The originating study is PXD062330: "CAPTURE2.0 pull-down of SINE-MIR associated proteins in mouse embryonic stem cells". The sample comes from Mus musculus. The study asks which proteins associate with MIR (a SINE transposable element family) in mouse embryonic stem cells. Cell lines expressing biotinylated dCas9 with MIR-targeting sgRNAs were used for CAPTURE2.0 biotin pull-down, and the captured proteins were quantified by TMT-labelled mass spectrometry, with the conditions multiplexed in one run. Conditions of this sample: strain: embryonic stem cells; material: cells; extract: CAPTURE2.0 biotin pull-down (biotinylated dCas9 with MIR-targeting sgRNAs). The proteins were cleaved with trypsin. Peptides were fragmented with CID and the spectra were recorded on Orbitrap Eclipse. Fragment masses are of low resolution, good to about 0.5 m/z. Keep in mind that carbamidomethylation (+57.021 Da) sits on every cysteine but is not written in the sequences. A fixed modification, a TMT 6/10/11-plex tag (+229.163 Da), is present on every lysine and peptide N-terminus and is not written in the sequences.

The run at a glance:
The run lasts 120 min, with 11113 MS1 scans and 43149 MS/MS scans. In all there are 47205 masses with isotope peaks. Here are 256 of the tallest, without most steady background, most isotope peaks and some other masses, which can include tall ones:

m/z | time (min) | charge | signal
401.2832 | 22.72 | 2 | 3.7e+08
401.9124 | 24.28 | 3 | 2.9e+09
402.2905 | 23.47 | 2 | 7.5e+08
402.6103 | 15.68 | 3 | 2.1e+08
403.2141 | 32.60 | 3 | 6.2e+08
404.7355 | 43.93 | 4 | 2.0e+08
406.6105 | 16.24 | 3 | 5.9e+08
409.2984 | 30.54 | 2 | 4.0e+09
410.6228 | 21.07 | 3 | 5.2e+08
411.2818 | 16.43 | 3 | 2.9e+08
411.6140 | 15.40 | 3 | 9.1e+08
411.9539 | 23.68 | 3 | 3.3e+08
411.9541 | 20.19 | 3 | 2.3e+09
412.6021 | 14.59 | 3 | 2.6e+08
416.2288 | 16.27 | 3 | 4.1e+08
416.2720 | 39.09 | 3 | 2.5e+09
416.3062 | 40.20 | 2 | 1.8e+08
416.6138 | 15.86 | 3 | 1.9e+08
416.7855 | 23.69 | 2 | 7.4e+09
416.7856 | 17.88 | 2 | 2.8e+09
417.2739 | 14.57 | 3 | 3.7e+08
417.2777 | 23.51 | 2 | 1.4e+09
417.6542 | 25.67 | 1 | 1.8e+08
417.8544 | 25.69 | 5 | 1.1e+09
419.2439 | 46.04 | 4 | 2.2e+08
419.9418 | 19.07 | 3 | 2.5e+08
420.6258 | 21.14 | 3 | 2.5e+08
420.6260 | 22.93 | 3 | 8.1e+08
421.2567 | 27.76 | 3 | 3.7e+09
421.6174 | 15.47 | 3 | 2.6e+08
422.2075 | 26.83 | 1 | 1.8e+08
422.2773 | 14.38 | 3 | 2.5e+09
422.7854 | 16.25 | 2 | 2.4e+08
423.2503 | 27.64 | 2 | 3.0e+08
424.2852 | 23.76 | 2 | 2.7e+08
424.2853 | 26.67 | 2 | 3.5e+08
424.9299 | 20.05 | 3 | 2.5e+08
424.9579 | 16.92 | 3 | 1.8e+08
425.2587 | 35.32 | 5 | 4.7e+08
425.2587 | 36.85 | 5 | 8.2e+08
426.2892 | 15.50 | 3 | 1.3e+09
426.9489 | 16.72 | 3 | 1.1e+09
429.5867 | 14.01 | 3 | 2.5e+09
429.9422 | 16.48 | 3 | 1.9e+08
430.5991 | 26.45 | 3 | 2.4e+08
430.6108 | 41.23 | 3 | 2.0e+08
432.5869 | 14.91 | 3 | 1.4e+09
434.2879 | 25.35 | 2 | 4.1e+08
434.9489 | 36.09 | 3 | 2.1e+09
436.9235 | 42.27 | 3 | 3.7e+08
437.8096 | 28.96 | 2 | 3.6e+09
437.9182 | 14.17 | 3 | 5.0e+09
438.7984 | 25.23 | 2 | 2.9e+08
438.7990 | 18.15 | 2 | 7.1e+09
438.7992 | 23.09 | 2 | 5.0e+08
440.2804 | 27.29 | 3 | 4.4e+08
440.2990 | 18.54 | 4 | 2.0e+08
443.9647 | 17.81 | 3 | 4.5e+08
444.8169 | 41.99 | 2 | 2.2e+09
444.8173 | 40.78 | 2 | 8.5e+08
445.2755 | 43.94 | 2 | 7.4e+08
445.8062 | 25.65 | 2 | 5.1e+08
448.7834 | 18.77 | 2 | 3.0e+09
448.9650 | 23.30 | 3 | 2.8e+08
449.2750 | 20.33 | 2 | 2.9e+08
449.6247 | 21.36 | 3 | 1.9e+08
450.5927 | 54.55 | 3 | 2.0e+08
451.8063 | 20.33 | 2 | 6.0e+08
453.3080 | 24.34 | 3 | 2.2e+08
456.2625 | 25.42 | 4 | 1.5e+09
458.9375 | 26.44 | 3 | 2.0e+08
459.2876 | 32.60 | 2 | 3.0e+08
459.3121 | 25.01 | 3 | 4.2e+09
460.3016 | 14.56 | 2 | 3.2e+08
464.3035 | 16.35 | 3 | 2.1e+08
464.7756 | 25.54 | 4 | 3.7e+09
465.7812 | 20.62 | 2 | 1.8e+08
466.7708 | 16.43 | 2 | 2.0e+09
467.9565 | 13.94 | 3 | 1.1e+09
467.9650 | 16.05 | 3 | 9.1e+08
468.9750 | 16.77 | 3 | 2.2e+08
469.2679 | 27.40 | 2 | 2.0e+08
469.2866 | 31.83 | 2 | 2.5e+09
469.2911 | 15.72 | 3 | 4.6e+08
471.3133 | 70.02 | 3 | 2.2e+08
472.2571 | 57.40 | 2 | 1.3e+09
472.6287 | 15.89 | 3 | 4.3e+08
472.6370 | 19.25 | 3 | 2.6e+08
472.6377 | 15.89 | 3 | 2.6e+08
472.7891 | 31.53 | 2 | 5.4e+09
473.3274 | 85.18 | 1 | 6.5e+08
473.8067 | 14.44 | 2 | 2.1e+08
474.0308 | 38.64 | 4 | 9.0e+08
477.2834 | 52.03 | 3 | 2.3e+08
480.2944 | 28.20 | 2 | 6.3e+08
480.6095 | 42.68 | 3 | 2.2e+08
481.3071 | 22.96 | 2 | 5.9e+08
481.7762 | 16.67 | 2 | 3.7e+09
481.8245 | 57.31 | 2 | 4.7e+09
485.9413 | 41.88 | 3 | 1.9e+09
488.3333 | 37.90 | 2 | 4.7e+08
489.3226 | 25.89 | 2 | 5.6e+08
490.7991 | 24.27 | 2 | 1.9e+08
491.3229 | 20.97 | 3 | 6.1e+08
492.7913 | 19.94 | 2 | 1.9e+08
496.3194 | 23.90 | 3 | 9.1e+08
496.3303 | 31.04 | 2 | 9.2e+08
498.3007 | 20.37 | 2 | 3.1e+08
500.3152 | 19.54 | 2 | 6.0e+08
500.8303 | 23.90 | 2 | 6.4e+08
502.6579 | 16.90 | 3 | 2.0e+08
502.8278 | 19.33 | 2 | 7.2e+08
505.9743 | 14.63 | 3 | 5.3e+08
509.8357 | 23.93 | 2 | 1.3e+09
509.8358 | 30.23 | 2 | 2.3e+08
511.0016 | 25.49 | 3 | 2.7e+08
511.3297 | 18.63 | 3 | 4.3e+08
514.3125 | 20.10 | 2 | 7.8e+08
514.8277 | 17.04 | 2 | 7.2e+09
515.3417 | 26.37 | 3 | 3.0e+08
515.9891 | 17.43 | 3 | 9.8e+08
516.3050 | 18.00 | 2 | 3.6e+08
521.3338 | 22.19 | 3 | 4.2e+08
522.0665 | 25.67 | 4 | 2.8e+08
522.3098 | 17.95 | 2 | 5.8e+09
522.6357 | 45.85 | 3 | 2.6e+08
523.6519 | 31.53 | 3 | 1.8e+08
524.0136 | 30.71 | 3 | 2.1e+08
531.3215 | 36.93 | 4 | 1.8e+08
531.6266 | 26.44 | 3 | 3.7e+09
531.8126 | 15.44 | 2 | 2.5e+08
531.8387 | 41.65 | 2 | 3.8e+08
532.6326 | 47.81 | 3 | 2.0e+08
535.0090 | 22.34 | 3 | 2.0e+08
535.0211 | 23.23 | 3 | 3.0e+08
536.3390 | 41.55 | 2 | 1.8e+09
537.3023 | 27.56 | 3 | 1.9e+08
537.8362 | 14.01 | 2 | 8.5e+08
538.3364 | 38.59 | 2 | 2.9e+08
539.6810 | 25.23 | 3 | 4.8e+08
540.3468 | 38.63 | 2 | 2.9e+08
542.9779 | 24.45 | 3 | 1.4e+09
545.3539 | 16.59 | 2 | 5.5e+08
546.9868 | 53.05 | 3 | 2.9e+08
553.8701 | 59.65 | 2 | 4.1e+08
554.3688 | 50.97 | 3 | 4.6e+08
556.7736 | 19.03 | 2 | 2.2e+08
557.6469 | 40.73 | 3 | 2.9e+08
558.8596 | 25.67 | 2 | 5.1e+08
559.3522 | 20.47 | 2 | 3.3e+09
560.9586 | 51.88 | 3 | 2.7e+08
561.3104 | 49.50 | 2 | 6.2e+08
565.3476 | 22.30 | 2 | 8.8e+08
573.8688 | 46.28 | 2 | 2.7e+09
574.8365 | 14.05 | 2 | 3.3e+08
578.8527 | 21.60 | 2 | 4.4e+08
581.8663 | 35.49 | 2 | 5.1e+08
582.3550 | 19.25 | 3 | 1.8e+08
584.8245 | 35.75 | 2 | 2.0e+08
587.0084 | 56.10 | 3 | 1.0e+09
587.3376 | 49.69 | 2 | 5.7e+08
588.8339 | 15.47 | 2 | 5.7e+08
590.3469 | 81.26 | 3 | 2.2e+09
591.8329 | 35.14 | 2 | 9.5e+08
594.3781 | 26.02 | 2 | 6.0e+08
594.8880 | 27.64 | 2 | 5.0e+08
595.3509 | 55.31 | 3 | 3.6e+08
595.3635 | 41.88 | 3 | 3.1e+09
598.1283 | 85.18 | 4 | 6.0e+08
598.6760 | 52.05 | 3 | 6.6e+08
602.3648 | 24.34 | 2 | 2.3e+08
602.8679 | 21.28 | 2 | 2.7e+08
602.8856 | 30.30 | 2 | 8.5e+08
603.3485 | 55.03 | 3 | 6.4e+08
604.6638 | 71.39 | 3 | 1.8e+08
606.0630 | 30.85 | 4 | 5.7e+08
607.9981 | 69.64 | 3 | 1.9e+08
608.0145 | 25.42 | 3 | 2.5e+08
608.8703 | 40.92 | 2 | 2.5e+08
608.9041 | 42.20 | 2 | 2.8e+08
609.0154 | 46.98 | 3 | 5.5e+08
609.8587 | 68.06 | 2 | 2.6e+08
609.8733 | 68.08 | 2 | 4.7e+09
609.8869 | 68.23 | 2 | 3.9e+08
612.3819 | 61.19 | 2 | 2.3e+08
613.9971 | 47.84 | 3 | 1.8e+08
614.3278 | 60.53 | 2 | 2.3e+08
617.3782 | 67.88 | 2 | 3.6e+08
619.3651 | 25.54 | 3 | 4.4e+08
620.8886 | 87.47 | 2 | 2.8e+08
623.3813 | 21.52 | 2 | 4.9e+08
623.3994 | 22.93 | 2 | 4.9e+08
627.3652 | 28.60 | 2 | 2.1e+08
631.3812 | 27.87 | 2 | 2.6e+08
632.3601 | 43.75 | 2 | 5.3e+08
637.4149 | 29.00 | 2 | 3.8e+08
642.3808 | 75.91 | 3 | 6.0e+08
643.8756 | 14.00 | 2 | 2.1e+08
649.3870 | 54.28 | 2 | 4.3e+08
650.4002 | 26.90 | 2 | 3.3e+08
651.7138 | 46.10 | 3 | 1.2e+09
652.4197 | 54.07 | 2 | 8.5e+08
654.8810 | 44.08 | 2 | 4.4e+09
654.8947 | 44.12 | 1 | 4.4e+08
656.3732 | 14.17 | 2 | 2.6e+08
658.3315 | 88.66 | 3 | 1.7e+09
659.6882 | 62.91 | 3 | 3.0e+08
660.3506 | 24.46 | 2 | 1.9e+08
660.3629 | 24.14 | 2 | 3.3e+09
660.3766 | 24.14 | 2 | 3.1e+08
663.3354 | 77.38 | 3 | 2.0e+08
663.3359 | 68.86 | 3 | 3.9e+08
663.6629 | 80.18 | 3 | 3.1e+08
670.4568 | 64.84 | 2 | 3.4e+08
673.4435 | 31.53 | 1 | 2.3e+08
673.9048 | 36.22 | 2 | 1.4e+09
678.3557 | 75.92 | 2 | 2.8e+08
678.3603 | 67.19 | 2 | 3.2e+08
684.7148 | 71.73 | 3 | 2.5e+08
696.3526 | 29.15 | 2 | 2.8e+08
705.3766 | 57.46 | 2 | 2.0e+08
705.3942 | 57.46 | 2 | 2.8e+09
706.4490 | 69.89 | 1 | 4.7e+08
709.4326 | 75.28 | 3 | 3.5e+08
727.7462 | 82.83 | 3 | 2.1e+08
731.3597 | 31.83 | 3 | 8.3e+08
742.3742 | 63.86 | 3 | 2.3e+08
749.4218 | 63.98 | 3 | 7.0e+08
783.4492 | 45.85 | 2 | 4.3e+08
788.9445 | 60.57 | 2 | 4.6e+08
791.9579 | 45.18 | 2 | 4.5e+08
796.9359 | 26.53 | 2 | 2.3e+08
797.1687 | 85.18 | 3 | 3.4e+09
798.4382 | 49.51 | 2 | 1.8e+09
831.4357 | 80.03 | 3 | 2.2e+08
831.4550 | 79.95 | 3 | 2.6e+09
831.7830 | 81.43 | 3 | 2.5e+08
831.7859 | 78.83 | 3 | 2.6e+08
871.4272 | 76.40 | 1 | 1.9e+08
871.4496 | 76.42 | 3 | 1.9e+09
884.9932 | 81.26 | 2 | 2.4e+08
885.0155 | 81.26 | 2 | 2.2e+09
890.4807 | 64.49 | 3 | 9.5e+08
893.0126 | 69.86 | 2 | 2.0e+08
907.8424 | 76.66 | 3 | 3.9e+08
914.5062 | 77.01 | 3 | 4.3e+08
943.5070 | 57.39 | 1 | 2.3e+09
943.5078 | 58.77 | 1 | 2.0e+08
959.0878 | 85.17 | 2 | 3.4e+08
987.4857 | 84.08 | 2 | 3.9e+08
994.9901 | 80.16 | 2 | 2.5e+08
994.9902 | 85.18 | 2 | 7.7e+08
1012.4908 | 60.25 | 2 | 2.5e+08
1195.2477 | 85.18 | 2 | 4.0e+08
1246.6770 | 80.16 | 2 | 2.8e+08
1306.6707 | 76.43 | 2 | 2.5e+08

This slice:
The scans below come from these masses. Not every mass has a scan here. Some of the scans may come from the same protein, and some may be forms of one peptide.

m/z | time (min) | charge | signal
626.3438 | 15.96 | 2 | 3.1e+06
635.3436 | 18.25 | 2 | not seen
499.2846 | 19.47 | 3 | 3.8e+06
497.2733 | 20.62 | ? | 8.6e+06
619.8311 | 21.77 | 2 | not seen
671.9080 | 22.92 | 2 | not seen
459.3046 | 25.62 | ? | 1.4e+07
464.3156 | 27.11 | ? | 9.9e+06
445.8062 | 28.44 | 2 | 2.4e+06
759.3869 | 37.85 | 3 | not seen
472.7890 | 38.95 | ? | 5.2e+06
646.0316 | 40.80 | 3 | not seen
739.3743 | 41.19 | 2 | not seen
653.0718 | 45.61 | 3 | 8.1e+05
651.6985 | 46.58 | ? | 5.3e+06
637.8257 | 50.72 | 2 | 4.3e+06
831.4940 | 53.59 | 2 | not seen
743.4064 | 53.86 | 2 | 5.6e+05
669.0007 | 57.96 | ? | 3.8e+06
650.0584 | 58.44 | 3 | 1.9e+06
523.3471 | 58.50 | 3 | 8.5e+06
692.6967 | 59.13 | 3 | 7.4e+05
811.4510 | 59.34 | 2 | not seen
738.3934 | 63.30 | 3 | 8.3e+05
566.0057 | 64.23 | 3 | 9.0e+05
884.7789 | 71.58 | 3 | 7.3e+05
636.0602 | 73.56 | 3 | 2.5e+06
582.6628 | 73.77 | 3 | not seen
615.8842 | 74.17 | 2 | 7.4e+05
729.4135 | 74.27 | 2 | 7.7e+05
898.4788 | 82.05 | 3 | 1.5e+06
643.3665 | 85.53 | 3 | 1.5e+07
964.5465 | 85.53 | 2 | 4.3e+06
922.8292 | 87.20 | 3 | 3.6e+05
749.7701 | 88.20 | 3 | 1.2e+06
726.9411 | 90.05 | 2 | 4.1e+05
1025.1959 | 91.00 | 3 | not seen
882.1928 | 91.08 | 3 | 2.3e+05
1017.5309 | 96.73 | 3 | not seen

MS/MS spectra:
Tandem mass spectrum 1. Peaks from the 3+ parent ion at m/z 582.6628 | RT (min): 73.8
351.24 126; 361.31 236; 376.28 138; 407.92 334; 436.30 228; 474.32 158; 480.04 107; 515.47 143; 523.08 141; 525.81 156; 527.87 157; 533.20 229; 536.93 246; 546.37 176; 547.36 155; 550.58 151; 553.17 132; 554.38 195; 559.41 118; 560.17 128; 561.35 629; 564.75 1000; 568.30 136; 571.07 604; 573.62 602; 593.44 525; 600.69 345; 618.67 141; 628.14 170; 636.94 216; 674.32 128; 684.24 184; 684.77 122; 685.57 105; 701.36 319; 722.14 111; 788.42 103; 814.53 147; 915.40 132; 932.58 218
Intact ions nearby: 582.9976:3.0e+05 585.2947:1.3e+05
Peak labels:
mz,ion
561.35,y5
593.44,b9^2
407.92,b5^2
701.36,b4
536.93,b8^2
361.31,y3 or b1
932.58,y9
636.94,b10^2
628.14,b10-18^2
474.32,y4
527.87,b8-18^2
814.53,b5
674.32,y6
722.14,b12^2
480.04,b7^2
788.42,y7
Best candidate: MVQLLGSNLSLGER (0.99)
Protein: HEAT repeat-containing protein 1 (Heatr1, G3X9B1)

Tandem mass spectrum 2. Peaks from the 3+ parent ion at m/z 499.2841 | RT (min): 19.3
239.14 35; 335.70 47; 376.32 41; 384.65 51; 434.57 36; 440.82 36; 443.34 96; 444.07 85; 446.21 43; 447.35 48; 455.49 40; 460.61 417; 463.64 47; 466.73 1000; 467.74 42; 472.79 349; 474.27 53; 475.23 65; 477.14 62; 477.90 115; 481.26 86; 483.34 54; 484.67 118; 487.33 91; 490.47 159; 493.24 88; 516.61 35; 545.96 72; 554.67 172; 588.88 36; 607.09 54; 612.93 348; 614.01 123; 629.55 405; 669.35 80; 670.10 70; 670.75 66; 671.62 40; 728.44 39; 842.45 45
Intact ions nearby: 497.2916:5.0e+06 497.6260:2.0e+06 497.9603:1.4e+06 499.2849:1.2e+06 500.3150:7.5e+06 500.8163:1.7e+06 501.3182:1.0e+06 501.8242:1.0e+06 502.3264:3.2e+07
Peak labels: no assignments
Best candidate: no peptide assigned

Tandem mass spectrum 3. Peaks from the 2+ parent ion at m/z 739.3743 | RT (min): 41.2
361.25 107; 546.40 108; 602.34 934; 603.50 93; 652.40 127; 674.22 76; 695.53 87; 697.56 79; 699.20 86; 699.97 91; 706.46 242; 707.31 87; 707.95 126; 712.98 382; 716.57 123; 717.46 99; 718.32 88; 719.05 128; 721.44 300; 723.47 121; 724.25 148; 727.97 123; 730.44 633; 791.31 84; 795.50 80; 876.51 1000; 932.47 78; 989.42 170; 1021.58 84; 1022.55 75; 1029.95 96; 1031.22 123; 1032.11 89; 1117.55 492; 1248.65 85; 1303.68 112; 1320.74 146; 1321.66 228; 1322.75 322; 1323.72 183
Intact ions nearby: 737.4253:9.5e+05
Peak labels:
mz,ion
876.51,b6
602.34,y4
730.44,parent-18^2
1117.55,y9
989.42,b7
1303.68,b9
546.40,b3
361.25,y2 or b1
603.50,y4 13C
932.47,y7
674.22,b4
Best candidate: MGQQSDIQWR (0.99)
Protein: E3 SUMO-protein ligase RanBP2 (Ranbp2, Q9ERU9)

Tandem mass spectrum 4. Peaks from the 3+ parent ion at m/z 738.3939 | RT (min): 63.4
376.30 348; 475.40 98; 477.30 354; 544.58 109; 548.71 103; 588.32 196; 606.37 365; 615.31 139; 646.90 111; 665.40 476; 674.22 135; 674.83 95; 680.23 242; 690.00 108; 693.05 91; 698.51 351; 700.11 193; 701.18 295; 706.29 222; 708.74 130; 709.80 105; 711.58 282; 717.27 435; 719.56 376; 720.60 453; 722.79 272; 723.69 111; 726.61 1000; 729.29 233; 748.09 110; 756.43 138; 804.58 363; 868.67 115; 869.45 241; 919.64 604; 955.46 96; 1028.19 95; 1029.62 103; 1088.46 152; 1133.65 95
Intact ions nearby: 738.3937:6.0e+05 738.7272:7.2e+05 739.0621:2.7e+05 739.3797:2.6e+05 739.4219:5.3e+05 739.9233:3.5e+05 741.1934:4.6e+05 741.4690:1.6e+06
Peak labels:
mz,ion
919.64,b16^2
665.40,b12-18^2
719.56,y4
606.37,y3
804.58,b14^2
477.30,y2
376.30,y1
588.32,b10^2 or y3-18
1088.46,b9
674.22,b12^2
748.09,b13^2
Best candidate: SSVGGNDELSATFLETK (0.90)
Protein: E3 SUMO-protein ligase RanBP2 (Ranbp2, Q9ERU9)

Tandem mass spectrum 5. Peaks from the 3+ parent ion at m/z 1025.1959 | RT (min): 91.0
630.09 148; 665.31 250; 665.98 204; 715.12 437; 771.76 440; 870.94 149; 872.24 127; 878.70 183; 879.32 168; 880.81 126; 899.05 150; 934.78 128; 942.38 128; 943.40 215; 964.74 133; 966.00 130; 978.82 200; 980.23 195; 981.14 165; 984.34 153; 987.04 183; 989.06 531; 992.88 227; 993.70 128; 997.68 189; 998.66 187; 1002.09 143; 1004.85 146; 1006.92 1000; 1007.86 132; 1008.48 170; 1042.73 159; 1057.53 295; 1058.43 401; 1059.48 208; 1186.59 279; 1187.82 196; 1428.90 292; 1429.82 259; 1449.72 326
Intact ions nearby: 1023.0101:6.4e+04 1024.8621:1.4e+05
Peak labels:
mz,ion
771.76,b13^2
715.12,b12^2
1449.72,b25^2
1057.53,y9
1428.90,b12
1186.59,y10
1429.82,b12 13C
943.40,b16^2 or y8-17
1008.48,b17^2
879.32,b15^2
934.78,b16-18^2
872.24,y15^2
Best candidate: GQANAVFDILAVLQSEEPEEIEEGVR selected as M+2 (0.60)
Protein: Nucleolar complex protein 4 homolog (Noc4l, Q8BHY2), if the peptide is right

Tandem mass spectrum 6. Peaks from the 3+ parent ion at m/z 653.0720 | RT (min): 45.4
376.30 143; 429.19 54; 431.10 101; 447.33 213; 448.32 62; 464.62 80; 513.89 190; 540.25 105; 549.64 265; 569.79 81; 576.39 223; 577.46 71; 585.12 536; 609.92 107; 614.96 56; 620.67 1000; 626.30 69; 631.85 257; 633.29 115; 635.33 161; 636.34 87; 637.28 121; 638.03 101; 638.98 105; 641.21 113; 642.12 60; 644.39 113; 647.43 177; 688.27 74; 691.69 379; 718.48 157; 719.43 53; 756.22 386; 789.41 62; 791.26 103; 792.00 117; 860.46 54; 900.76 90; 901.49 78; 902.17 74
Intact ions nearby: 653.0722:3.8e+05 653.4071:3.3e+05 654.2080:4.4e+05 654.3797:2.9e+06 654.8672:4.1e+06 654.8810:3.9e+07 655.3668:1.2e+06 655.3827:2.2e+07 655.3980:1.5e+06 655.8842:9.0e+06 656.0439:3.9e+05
Peak labels:
mz,ion
620.67,b9^2
585.12,b8^2
756.22,b12^2
691.69,b11^2
549.64,b7^2
576.39,y3
447.33,y2
513.89,b6^2
647.43,y4
718.48,y5
376.30,y1
637.28,y12^2
431.10,y7^2
577.46,y3 13C
789.41,y6
448.32,y2 13C
860.46,y7
719.43,y5 13C
Best candidate: KPGSVVAAAAAEAK (0.99)
Protein: Methyl-CpG-binding protein 2 (Mecp2, Q9Z2D6)

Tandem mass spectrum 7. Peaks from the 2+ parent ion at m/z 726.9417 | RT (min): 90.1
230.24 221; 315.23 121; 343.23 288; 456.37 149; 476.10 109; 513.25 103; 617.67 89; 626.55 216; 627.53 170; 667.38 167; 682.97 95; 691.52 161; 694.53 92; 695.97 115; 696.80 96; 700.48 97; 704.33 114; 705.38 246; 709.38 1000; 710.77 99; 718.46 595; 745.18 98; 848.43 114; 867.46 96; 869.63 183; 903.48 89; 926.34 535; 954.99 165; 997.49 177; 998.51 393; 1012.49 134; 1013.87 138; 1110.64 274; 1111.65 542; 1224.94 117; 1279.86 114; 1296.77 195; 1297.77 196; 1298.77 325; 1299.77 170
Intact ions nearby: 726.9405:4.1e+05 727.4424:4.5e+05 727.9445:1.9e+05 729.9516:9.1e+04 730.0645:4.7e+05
Peak labels:
mz,ion
343.23,b1
1110.64,y9
626.55,b4
997.49,y8
456.37,b2
315.23,a1
513.25,b3
867.46,b6
Best candidate: ILGLLQTYFR (0.99)
Protein: Non-structural maintenance of chromosomes element 4 (Nsmce4a, G3XA30)

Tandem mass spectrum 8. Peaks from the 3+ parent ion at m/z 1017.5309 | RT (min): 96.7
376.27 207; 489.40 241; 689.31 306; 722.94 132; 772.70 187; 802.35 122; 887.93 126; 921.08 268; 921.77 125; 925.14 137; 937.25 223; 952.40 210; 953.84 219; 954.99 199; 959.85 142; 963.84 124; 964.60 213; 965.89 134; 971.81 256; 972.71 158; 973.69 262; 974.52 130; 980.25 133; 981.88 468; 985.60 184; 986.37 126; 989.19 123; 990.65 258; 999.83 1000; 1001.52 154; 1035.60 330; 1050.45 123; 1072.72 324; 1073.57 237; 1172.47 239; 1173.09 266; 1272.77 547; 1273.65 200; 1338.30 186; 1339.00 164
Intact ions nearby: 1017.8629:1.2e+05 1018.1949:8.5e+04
Peak labels:
mz,ion
1272.77,b21-18^2
1072.72,b17-18^2
689.31,y4
489.40,y2
376.27,y1
772.70,b12^2
1338.30,b22^2
925.14,y14^2
722.94,b11^2
802.35,b5
Best candidate: CLNNAEAAEEIVDCITESLSILK (0.75)
Protein: U2 snRNP-associated SURP motif-containing protein (U2surp, Q6NV83), if the peptide is right

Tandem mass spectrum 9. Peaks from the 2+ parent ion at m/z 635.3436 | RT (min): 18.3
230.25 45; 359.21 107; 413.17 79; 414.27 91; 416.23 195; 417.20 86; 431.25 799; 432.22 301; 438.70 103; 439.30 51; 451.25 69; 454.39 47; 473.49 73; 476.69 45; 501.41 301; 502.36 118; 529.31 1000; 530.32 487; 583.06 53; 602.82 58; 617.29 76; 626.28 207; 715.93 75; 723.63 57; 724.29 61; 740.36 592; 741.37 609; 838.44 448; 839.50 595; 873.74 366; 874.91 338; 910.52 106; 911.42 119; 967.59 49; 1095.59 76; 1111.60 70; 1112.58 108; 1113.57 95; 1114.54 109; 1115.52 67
Peak labels:
mz,ion
529.31,b3
431.25,y3
740.36,y6
838.44,b6
501.41,a3
432.22,y3 13C
416.23,b2
359.21,b1
910.52,y8
414.27,y3-17
413.17,y3-18
Best candidate: EGIPPDQQR selected as M+1 (0.80)
Protein: Ubiquitin-ribosomal protein eS31 fusion protein (Rps27a, P62983) (or a close relative), if the peptide is right

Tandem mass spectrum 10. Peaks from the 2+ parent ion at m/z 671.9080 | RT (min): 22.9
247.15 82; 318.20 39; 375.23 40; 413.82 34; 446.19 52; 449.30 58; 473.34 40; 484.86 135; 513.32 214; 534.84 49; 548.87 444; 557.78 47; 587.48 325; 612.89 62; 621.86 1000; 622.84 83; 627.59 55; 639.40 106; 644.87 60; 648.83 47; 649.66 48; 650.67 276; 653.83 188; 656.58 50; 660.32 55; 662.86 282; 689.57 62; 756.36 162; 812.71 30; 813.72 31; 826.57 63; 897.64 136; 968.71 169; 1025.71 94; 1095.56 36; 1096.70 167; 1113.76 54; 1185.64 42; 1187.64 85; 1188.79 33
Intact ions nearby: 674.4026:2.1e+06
Peak labels:
mz,ion
587.48,y3
662.86,parent-18^2
756.36,b5
627.59,y4-17
473.34,y2
Best candidate: EQVLGNPK (0.90)
Protein: Netrin-4 (Ntn4, Q9JI33)

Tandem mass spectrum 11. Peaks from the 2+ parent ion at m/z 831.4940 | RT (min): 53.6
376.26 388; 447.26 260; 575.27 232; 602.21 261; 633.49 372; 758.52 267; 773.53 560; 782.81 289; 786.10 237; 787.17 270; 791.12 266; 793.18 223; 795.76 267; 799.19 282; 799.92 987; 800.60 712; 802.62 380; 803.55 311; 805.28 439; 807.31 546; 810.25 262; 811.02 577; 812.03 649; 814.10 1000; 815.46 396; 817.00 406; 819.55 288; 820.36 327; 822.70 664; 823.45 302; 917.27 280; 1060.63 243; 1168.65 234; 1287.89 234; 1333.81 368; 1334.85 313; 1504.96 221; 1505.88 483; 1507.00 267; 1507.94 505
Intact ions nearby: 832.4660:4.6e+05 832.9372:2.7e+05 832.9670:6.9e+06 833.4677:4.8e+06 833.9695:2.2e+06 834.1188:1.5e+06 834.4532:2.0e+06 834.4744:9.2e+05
Peak labels:
mz,ion
822.70,parent-18^2
376.26,y1
802.62,b6
633.49,y4
1333.81,y11
1334.85,y11 13C
602.21,b4
447.26,y2
1060.63,y8
Best candidate: VGSESLNLSVAK (0.90)
Protein: DNA-directed RNA polymerase I subunit RPA49 (Polr1e, Q8K202)

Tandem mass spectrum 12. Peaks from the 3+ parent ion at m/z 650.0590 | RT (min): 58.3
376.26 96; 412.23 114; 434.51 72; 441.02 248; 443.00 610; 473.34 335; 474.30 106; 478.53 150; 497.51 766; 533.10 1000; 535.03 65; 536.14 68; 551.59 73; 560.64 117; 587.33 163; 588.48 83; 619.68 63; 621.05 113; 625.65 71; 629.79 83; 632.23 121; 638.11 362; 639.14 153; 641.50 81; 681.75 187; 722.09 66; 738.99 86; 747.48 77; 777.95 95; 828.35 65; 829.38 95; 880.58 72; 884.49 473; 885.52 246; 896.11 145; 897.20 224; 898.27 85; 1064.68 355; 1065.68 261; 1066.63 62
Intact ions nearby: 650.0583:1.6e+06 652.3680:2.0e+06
Peak labels:
mz,ion
533.10,b9^2
497.51,b8^2
443.00,y6^2
884.49,y6
1064.68,b9
473.34,y2
1065.68,b9 13C
441.02,b7^2
885.52,y6 13C
681.75,b12^2
587.33,y3
478.53,y7^2
474.30,y2 13C
376.26,y1
777.95,b14-18^2
588.48,y3 13C
880.58,b7
535.03,y8^2
Best candidate: NVAPVGILAPEANPK (0.99)
Protein: Transcription factor 20 (Tcf20, Q9EPQ8)

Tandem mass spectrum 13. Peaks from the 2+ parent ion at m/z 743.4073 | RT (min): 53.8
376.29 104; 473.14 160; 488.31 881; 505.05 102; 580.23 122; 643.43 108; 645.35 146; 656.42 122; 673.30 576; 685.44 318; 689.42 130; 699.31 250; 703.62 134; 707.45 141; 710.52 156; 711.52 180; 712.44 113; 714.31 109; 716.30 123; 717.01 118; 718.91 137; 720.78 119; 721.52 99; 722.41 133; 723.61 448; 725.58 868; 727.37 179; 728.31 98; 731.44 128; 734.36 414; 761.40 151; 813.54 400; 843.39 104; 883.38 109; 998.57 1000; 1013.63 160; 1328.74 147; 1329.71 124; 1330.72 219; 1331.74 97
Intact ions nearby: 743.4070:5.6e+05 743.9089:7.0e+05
Peak labels:
mz,ion
998.57,b8
488.31,y4
673.30,b5
734.36,parent-18^2
813.54,y7
1013.63,y9
473.14,b3
645.35,a5
883.38,b7
Best candidate: GGEAEPLDLSLR (0.90)
Protein: Zinc finger protein 219 (Znf219, Q6IQX8)

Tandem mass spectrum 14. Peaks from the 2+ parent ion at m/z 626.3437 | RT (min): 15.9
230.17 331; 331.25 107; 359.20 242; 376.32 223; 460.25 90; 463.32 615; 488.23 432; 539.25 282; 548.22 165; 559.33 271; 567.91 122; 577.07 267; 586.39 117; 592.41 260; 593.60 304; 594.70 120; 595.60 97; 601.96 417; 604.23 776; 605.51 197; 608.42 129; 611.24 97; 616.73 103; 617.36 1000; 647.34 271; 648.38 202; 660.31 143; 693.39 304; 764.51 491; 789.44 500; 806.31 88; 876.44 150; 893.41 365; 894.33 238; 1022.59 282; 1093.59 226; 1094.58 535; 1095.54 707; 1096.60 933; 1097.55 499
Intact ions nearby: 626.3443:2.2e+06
Peak labels:
mz,ion
617.36,parent-18^2
463.32,y2
789.44,b5
764.51,y5
488.23,b2
893.41,y6
693.39,y4
559.33,b3
592.41,y3
359.20,b1
894.33,y6 13C
376.32,y1
876.44,b6
660.31,b4
331.25,a1
460.25,a2
Best candidate: EEATESK (0.99)
Protein: U2 snRNP-associated SURP motif-containing protein (U2surp, Q6NV83)

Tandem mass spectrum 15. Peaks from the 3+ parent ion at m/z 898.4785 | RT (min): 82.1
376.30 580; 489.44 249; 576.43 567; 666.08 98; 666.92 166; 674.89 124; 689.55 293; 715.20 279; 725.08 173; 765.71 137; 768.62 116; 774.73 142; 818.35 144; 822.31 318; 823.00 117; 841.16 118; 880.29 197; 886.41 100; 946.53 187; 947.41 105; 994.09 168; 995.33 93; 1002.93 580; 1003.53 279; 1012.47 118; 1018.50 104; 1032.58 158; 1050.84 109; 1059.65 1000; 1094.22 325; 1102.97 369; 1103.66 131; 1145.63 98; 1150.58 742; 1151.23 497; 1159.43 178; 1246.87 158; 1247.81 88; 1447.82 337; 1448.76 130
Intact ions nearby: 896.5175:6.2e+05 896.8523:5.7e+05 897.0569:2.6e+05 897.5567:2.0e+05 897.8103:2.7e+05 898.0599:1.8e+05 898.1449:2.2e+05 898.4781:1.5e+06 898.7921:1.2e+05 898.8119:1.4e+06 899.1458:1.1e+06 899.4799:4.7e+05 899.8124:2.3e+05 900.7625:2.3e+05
Peak labels:
mz,ion
1059.65,b20^2
1150.58,b22-18^2
1002.93,b19^2
376.30,y1
576.43,y3
1102.97,b21^2
1447.82,b14
1094.22,b21-18^2
822.31,b16-18^2
689.55,y4
715.20,y11-18^2 or b14-18^2
489.44,y2
946.53,b18^2
1159.43,b22^2
994.09,b19-18^2
1032.58,y7
1246.87,y9
818.35,b7
774.73,b15^2
1448.76,b14 13C
674.89,b13^2
1050.84,b20-18^2
1018.50,b9
1145.63,y8
666.08,b13-18^2
1247.81,y9 13C
Best candidate: SASANSAEAGGDTVTLDDILSLK (0.99)
Protein: Transcription factor 20 (Tcf20, Q9EPQ8)

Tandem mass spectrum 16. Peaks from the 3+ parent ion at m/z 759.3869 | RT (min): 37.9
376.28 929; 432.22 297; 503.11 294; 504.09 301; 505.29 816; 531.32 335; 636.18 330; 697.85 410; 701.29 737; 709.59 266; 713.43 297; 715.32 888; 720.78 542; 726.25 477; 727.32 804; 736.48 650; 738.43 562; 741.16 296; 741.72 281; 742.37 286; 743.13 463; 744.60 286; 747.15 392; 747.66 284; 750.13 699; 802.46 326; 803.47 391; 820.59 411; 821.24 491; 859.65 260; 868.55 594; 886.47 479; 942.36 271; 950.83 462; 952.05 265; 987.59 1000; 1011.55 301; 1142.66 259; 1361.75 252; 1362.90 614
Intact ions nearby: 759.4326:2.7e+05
Peak labels:
mz,ion
376.28,y1
505.29,y2
720.78,b13^2
821.24,b15^2
886.47,b16^2
950.83,b17^2
636.18,y3
1011.55,b9
747.66,b14-18^2
Best candidate: SGPPEGGTVATQEAEMEK (0.90)
Protein: Transcription factor 20 (Tcf20, Q9EPQ8)

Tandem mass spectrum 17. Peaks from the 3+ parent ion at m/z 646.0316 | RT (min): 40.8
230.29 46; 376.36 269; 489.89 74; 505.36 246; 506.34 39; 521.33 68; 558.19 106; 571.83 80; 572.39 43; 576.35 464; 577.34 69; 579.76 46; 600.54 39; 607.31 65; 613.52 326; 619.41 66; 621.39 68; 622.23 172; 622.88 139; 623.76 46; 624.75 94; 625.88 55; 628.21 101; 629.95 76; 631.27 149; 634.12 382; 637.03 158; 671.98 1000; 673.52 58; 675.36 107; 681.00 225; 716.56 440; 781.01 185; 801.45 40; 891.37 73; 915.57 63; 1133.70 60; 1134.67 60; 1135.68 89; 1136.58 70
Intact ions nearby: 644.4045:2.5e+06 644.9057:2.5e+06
Peak labels:
mz,ion
671.98,b11-18^2
576.35,y3
716.56,b12^2
376.36,y1
505.36,y2
681.00,b11^2
781.01,b13^2
622.23,b10-18^2
631.27,b10^2
675.36,y4
571.83,b9-18^2
489.89,y7^2
577.34,y3 13C
521.33,b8-18^2
1133.70,y9-17
506.34,y2 13C
Best candidate: TQPMVATTTTVAEK (0.90)
Protein: Methyl-CpG-binding protein 2 (Mecp2, Q9Z2D6)

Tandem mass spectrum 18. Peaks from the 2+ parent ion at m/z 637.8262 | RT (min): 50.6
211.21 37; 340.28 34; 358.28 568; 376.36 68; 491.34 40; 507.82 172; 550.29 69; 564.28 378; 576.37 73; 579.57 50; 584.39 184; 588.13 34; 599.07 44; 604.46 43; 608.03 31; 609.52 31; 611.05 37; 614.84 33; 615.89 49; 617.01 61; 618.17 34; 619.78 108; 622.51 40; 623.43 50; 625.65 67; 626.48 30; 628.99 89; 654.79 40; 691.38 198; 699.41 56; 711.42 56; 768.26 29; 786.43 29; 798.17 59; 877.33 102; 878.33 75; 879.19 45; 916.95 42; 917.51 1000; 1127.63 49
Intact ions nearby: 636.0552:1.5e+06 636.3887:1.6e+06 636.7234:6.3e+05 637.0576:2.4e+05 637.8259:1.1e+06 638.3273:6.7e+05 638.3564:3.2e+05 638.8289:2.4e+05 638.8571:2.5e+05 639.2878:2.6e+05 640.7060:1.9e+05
Peak labels:
mz,ion
917.51,y8
358.28,y3 or b1
691.38,b4
584.39,y5
628.99,parent-18^2
576.37,b3
699.41,y6
1127.63,b8
340.28,y3-18
Best candidate: QFADPEPLE (0.99)
Protein: Gag polyprotein (gag, V9H130)

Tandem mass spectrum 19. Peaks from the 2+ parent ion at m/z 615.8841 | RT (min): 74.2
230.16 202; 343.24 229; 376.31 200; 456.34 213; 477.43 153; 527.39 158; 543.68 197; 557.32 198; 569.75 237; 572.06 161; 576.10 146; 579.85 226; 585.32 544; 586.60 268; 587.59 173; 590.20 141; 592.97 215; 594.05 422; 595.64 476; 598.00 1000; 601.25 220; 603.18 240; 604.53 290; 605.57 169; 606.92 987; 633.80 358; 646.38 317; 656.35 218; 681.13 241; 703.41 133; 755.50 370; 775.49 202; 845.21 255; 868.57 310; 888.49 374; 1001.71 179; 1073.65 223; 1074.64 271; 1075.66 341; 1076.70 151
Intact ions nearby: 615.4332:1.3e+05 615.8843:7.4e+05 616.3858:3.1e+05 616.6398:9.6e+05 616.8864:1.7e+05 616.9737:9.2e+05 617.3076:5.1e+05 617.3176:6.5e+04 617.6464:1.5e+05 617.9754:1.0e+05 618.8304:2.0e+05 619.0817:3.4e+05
Peak labels:
mz,ion
606.92,parent-18^2
585.32,b3
888.49,y8
755.50,b5
646.38,y6
868.57,b6
343.24,b1
656.35,b4
456.34,b2
775.49,y7
557.32,a3 or y5-18
Best candidate: LLEAVLTSR (0.99)
Protein: Nucleolar complex protein 4 homolog (Noc4l, Q8BHY2)

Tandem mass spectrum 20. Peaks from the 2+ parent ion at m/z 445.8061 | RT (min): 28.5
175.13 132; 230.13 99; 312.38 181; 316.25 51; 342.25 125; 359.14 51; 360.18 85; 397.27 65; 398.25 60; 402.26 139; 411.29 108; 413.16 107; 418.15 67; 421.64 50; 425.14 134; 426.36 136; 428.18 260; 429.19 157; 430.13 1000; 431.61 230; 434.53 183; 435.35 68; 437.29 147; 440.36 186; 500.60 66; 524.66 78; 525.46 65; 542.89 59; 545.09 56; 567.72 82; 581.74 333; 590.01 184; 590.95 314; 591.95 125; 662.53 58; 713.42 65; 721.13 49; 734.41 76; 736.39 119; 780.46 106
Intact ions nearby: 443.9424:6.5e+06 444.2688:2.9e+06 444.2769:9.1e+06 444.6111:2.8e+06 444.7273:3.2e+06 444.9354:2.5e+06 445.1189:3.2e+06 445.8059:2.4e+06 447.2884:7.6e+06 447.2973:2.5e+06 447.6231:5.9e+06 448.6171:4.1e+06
Peak labels: no assignments
Best candidate: no reliable match

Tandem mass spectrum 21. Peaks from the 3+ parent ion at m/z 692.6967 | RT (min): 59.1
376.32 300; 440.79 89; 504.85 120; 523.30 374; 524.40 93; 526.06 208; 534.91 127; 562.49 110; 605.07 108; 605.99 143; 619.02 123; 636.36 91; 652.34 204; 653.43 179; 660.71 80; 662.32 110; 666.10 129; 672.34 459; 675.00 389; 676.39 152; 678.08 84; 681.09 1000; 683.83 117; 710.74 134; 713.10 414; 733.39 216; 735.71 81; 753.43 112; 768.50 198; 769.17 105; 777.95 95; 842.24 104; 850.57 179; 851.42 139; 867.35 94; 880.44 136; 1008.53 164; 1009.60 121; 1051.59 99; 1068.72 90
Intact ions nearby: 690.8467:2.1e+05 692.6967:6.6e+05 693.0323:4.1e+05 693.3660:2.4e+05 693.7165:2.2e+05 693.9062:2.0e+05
Peak labels:
mz,ion
672.34,y10^2
713.10,b12^2
523.30,y2
376.32,y1
733.39,b5
652.34,y3
768.50,b13-18^2
1008.53,b7
880.44,b6
534.91,y8^2
1009.60,b7 13C
504.85,b7^2
753.43,y4
662.32,b4 or b11^2
867.35,y5
524.40,y2 13C
Best candidate: TPSFAFQGGSNTEFK (0.99)
Protein: E3 SUMO-protein ligase RanBP2 (Ranbp2, Q9ERU9)

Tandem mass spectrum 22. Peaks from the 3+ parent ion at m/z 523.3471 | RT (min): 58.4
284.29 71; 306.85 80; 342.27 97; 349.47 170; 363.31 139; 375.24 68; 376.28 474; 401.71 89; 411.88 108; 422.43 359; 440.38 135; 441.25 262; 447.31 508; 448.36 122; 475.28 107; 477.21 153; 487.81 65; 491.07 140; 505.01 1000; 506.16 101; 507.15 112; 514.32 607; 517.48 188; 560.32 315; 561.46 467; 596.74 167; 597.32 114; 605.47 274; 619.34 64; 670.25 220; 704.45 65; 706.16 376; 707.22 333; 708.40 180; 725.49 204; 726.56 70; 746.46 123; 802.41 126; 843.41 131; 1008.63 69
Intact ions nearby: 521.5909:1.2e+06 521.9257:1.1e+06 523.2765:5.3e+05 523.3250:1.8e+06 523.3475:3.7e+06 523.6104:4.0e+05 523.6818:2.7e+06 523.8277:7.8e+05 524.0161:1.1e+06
Peak labels:
mz,ion
505.01,b4^2
514.32,b2
447.31,y2
376.28,y1
561.46,b5^2
560.32,y3
517.48,parent-18^3
349.47,y4^2
596.74,b6^2
448.36,y2 13C
1008.63,b4
Best candidate: QRKHLAK (0.98)
Protein: Rho GTPase-activating protein 44 (Arhgap44, Q5SSM3)

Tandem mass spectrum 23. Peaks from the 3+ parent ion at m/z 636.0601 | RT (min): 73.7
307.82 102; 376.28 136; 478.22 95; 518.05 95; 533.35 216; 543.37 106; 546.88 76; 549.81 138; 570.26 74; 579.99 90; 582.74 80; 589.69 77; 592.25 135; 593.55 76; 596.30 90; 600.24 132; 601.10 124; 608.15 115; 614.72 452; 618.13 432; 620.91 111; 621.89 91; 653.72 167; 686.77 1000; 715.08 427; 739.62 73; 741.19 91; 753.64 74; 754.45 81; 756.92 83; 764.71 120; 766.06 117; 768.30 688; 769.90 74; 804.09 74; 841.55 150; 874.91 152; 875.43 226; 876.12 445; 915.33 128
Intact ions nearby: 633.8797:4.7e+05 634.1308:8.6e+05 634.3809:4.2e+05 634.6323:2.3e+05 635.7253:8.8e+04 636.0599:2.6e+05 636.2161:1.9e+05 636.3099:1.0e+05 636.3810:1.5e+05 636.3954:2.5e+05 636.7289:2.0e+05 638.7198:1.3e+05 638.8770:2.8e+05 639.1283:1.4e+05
Peak labels: no assignments
Best candidate: no confident match

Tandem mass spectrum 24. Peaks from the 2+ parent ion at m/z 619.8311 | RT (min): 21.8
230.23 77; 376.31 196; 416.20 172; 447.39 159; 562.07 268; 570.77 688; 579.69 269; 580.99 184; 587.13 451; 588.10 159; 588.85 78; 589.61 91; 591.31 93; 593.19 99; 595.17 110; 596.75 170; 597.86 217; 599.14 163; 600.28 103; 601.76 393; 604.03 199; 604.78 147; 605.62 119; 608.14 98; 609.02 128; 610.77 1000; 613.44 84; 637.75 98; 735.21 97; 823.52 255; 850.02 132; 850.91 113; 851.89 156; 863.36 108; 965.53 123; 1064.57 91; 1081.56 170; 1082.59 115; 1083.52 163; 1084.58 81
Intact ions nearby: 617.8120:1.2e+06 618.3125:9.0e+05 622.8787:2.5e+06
Peak labels:
mz,ion
610.77,parent-18^2
823.52,y7
416.20,b2
965.53,b7
1064.57,b8
Best candidate: ADTSPTYVR (0.95)
Protein: Zinc finger protein 219 (Znf219, Q6IQX8)

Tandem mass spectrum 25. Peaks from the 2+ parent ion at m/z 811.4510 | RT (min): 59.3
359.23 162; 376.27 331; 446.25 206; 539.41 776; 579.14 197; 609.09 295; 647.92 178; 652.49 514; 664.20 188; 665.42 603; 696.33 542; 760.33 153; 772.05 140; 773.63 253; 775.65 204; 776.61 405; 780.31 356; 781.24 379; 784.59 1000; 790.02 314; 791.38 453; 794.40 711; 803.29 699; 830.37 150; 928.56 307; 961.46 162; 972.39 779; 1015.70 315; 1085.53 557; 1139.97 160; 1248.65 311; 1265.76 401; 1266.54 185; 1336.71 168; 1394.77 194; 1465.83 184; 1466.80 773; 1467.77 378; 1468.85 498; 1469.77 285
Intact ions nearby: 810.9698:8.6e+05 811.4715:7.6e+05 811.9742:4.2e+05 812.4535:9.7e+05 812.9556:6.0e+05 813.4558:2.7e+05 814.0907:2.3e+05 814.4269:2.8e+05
Peak labels: no assignments
Best candidate: no reliable match

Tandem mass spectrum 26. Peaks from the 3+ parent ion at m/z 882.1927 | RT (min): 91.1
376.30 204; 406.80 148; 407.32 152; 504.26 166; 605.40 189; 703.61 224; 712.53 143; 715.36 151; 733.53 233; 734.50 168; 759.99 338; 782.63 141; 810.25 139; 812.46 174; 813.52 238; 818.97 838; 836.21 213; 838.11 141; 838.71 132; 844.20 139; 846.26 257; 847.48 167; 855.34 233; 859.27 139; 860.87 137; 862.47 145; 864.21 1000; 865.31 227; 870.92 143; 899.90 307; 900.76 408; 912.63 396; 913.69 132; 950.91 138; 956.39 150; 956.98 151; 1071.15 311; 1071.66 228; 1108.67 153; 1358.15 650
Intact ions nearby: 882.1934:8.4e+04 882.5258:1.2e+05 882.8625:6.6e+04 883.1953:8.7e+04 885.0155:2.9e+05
Peak labels:
mz,ion
818.97,y12^2 or b15^2
912.63,b8
759.99,b14-18^2 or y11-18^2
1071.15,b19^2
899.90,b16^2
813.52,b7
733.53,y4
703.61,b13-18^2
376.30,y1
605.40,y3
504.26,y2
1108.67,y7 or b10
407.32,b7^2
715.36,y4-18
956.98,b17^2
712.53,b13^2
913.69,b8 13C
Best candidate: AVAAASLVPVVESLVYLQTQK (0.90)
Protein: B-TFIID TATA-box binding protein associated factor 1 (Btaf1, E9QAE3)

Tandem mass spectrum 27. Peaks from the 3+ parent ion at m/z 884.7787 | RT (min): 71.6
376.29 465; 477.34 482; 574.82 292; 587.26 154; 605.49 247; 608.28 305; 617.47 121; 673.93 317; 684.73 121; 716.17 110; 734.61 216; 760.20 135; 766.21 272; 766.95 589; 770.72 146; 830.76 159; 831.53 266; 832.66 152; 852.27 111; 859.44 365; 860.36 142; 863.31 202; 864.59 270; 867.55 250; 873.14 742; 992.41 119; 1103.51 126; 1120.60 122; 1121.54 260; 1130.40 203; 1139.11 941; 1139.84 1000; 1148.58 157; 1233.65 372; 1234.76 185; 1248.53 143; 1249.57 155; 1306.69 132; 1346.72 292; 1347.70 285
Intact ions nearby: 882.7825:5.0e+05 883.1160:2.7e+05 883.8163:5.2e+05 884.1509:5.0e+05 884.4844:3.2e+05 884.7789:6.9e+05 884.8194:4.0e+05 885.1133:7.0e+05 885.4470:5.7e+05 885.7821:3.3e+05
Peak labels:
mz,ion
1139.11,b18^2
477.34,y2
376.29,y1
1233.65,b9
859.44,b6
673.93,b10^2
608.28,b9-18^2
1346.72,b10
1347.70,b10 13C
1121.54,y7
605.49,y3
1234.76,b9 13C
860.36,b6 13C
1306.69,y9
1103.51,y7-18
1120.60,b8
617.47,b9^2
992.41,y6
Best candidate: CELGAVCTIINAEEEEQTK (0.99)
Protein: Transcription factor 20 (Tcf20, Q9EPQ8)

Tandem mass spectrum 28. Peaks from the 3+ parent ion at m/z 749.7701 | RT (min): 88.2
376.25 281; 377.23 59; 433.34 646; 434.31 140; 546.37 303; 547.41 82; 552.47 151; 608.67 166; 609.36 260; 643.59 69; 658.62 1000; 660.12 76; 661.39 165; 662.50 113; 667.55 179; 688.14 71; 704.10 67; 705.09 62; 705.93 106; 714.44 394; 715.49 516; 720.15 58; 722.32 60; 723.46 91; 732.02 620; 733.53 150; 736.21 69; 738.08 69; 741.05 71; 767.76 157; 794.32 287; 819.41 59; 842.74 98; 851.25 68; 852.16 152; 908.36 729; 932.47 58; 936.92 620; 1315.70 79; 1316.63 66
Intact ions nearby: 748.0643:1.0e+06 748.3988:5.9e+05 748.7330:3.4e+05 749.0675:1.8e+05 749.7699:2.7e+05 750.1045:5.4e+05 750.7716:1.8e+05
Peak labels:
mz,ion
658.62,b10^2
908.36,b15^2
433.34,y2
936.92,b16^2
546.37,y3
794.32,b13^2 or y13-18^2
376.25,y1
608.67,b9^2
661.39,y4
552.47,b8^2
434.31,y2 13C
705.93,b11-18^2
842.74,b14-18^2
547.41,y3 13C
1315.70,b10
1316.63,b10 13C
819.41,y6
377.23,y1 13C
932.47,y7
Best candidate: EAVLDAQFLVLASDLGK (0.90)
Protein: Non-structural maintenance of chromosomes element 4 (Nsmce4a, G3XA30)

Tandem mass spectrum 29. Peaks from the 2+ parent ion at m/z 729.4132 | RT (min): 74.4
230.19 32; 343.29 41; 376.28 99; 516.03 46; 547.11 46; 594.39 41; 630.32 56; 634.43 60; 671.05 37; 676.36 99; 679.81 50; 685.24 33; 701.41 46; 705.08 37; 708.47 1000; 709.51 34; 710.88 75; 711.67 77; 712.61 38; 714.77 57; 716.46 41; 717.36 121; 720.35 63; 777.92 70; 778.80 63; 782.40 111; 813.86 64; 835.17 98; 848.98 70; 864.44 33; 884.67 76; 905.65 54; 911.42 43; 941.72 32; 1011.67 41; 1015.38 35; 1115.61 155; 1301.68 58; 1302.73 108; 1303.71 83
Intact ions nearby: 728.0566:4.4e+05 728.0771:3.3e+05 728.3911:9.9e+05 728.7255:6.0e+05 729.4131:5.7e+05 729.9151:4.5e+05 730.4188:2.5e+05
Peak labels:
mz,ion
708.47,y4-17
1115.61,y8
782.40,y5
376.28,y1
676.36,b4
720.35,parent-18^2
911.42,y6
343.29,b1
594.39,y3
709.51,y4-17 13C
864.44,b6
Best candidate: IGFEGMFAK (0.99)
Protein: E3 SUMO-protein ligase RanBP2 (Ranbp2, Q9ERU9)

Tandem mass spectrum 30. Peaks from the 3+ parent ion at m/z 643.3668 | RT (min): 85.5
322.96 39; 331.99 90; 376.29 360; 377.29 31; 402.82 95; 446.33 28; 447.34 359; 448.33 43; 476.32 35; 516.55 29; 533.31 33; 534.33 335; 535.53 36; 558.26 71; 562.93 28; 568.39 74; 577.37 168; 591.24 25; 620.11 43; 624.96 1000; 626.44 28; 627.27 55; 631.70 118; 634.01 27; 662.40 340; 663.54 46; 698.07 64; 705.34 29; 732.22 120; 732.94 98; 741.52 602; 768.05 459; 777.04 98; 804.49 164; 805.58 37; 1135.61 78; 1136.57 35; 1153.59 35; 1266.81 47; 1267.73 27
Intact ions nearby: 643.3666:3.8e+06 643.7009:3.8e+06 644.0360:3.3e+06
Peak labels:
mz,ion
624.96,b10-18^2
741.52,b12^2
768.05,b13-18^2
376.29,y1
447.34,y2
662.40,y4
534.33,y3
577.37,b9^2
804.49,b6
732.22,b12-18^2
777.04,b13^2
402.82,b6^2
331.99,y4^2
1135.61,b9-18
568.39,b9-18^2
698.07,b11^2
1266.81,b10
663.54,y4 13C
448.33,y2 13C
805.58,b6 13C
476.32,b7^2
1153.59,b9
1136.57,b9-18 13C
377.29,y1 13C
705.34,b5
562.93,y8^2
1267.73,b10 13C
634.01,b10^2
Best candidate: GSIFAVFDSIQSAK (0.99)
Protein: Lupus La protein homolog (Ssb, P32067)

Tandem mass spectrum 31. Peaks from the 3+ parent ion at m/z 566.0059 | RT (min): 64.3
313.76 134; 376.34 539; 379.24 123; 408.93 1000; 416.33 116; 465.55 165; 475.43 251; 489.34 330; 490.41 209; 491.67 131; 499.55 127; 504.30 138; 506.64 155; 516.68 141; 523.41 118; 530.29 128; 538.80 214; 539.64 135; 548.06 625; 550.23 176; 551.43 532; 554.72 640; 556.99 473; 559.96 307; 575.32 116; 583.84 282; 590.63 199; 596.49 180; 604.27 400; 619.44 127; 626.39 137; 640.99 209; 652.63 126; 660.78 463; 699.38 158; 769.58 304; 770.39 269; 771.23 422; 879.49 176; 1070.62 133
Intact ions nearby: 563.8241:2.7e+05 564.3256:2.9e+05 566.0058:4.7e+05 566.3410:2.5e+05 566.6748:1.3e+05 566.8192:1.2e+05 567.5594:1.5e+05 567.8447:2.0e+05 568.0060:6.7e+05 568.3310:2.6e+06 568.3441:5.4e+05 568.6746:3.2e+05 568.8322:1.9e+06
Peak labels:
mz,ion
376.34,y1
660.78,b10^2
604.27,b9^2
489.34,y2
559.96,parent-18^3
699.38,b5
626.39,y3
313.76,y3^2
1070.62,b8
499.55,y6^2
Best candidate: ALDAVLEEHLK (0.90)
Protein: HEAT repeat-containing protein 1 (Heatr1, G3X9B1)

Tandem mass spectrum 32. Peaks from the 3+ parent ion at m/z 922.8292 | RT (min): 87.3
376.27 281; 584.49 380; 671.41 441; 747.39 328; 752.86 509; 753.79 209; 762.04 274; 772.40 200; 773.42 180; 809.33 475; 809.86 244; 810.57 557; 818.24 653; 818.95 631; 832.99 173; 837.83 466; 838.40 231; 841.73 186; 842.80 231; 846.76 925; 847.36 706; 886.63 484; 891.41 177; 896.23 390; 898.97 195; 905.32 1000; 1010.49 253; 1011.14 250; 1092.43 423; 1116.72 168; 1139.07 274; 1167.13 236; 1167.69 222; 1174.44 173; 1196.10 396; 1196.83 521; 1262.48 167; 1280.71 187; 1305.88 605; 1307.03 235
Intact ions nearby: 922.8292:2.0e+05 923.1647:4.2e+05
Peak labels:
mz,ion
905.32,y5
818.24,b6
810.57,y9^2
752.86,y8^2
1196.10,b17^2
747.39,b5
376.27,y1
1139.07,b16^2
1010.49,y13^2
1167.13,y16^2
891.41,a7
1262.48,b10
Best candidate: GFPTDATLDDIKEWLDDK (0.90)
Protein: Lupus La protein homolog (Ssb, P32067)

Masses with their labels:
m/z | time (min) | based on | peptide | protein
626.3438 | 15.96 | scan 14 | EEATESK | U2surp
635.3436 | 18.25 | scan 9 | EGIPPDQQR selected as M+1 (uncertain) | Rps27a (or a close relative), if the peptide is right
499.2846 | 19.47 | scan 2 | no label | -
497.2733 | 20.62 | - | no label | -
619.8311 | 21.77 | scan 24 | ADTSPTYVR | Znf219
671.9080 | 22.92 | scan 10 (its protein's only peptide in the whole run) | EQVLGNPK | Ntn4 (rests on one peptide)
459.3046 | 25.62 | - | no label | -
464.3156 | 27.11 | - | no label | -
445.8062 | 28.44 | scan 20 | no label | -
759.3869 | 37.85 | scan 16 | SGPPEGGTVATQEAEMEK | Tcf20
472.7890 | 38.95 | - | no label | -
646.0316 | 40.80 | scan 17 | TQPMVATTTTVAEK | Mecp2
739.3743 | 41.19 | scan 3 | MGQQSDIQWR | Ranbp2
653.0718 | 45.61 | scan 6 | KPGSVVAAAAAEAK | Mecp2
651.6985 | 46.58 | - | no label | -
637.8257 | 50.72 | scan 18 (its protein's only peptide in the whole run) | QFADPEPLE | gag (rests on one peptide)
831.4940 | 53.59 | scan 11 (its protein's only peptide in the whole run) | VGSESLNLSVAK | Polr1e (rests on one peptide)
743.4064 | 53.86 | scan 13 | GGEAEPLDLSLR | Znf219
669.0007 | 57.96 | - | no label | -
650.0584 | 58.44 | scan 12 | NVAPVGILAPEANPK | Tcf20
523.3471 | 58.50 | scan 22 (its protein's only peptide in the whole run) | QRKHLAK | Arhgap44 (rests on one peptide)
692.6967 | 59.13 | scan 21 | TPSFAFQGGSNTEFK | Ranbp2
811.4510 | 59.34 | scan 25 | no label | -
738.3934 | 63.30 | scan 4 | SSVGGNDELSATFLETK | Ranbp2
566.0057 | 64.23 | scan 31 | ALDAVLEEHLK | Heatr1
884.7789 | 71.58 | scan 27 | CELGAVCTIINAEEEEQTK | Tcf20
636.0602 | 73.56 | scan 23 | no label | -
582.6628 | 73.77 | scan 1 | MVQLLGSNLSLGER | Heatr1
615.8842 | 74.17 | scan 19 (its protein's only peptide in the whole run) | LLEAVLTSR | Noc4l (rests on one peptide)
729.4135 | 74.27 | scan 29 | IGFEGMFAK | Ranbp2
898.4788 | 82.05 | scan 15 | SASANSAEAGGDTVTLDDILSLK | Tcf20
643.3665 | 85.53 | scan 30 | GSIFAVFDSIQSAK | Ssb
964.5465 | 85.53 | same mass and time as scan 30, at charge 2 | GSIFAVFDSIQSAK | Ssb
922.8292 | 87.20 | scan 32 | GFPTDATLDDIKEWLDDK | Ssb
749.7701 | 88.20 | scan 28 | EAVLDAQFLVLASDLGK | Nsmce4a
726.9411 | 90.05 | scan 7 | ILGLLQTYFR | Nsmce4a
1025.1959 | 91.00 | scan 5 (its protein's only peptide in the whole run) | GQANAVFDILAVLQSEEPEEIEEGVR selected as M+2 (uncertain) | Noc4l, if the peptide is right (rests on one peptide)
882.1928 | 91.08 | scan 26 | AVAAASLVPVVESLVYLQTQK | Btaf1
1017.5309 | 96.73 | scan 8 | CLNNAEAAEEIVDCITESLSILK (uncertain) | U2surp, if the peptide is right

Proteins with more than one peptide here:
- Scans 1 and 31: 2 peptides of HEAT repeat-containing protein 1 (Heatr1, G3X9B1). These scans cover residues 439-449 and 664-677 of its 2143 residues.
- Scans 3, 4, 21 and 29: 4 peptides of E3 SUMO-protein ligase RanBP2 (Ranbp2, Q9ERU9). These scans cover residues 271-287, 301-310, 1549-1557 and 1704-1718 of its 3053 residues.
- Scans 6 and 17: 2 peptides of Methyl-CpG-binding protein 2 (Mecp2, Q9Z2D6). These scans cover residues 271-284 and 434-447 of its 484 residues.
- Scans 7 and 28: 2 peptides of Non-structural maintenance of chromosomes element 4 (Nsmce4a, G3XA30). These scans cover residues 126-142 and 267-276 of its 381 residues.
- Scans 12, 15, 16 and 27: 4 peptides of Transcription factor 20 (Tcf20, Q9EPQ8). These scans cover residues 1395-1435, 1524-1538 and 1669-1687 of its 1987 residues.
- Scans 13 and 24: 2 peptides of Zinc finger protein 219 (Znf219, Q6IQX8). These scans cover residues 625-636 and 685-693 of its 726 residues.
- Scans 30 and 32: 2 peptides of Lupus La protein homolog (Ssb, P32067). These scans cover residues 117-134 and 152-165 of its 415 residues.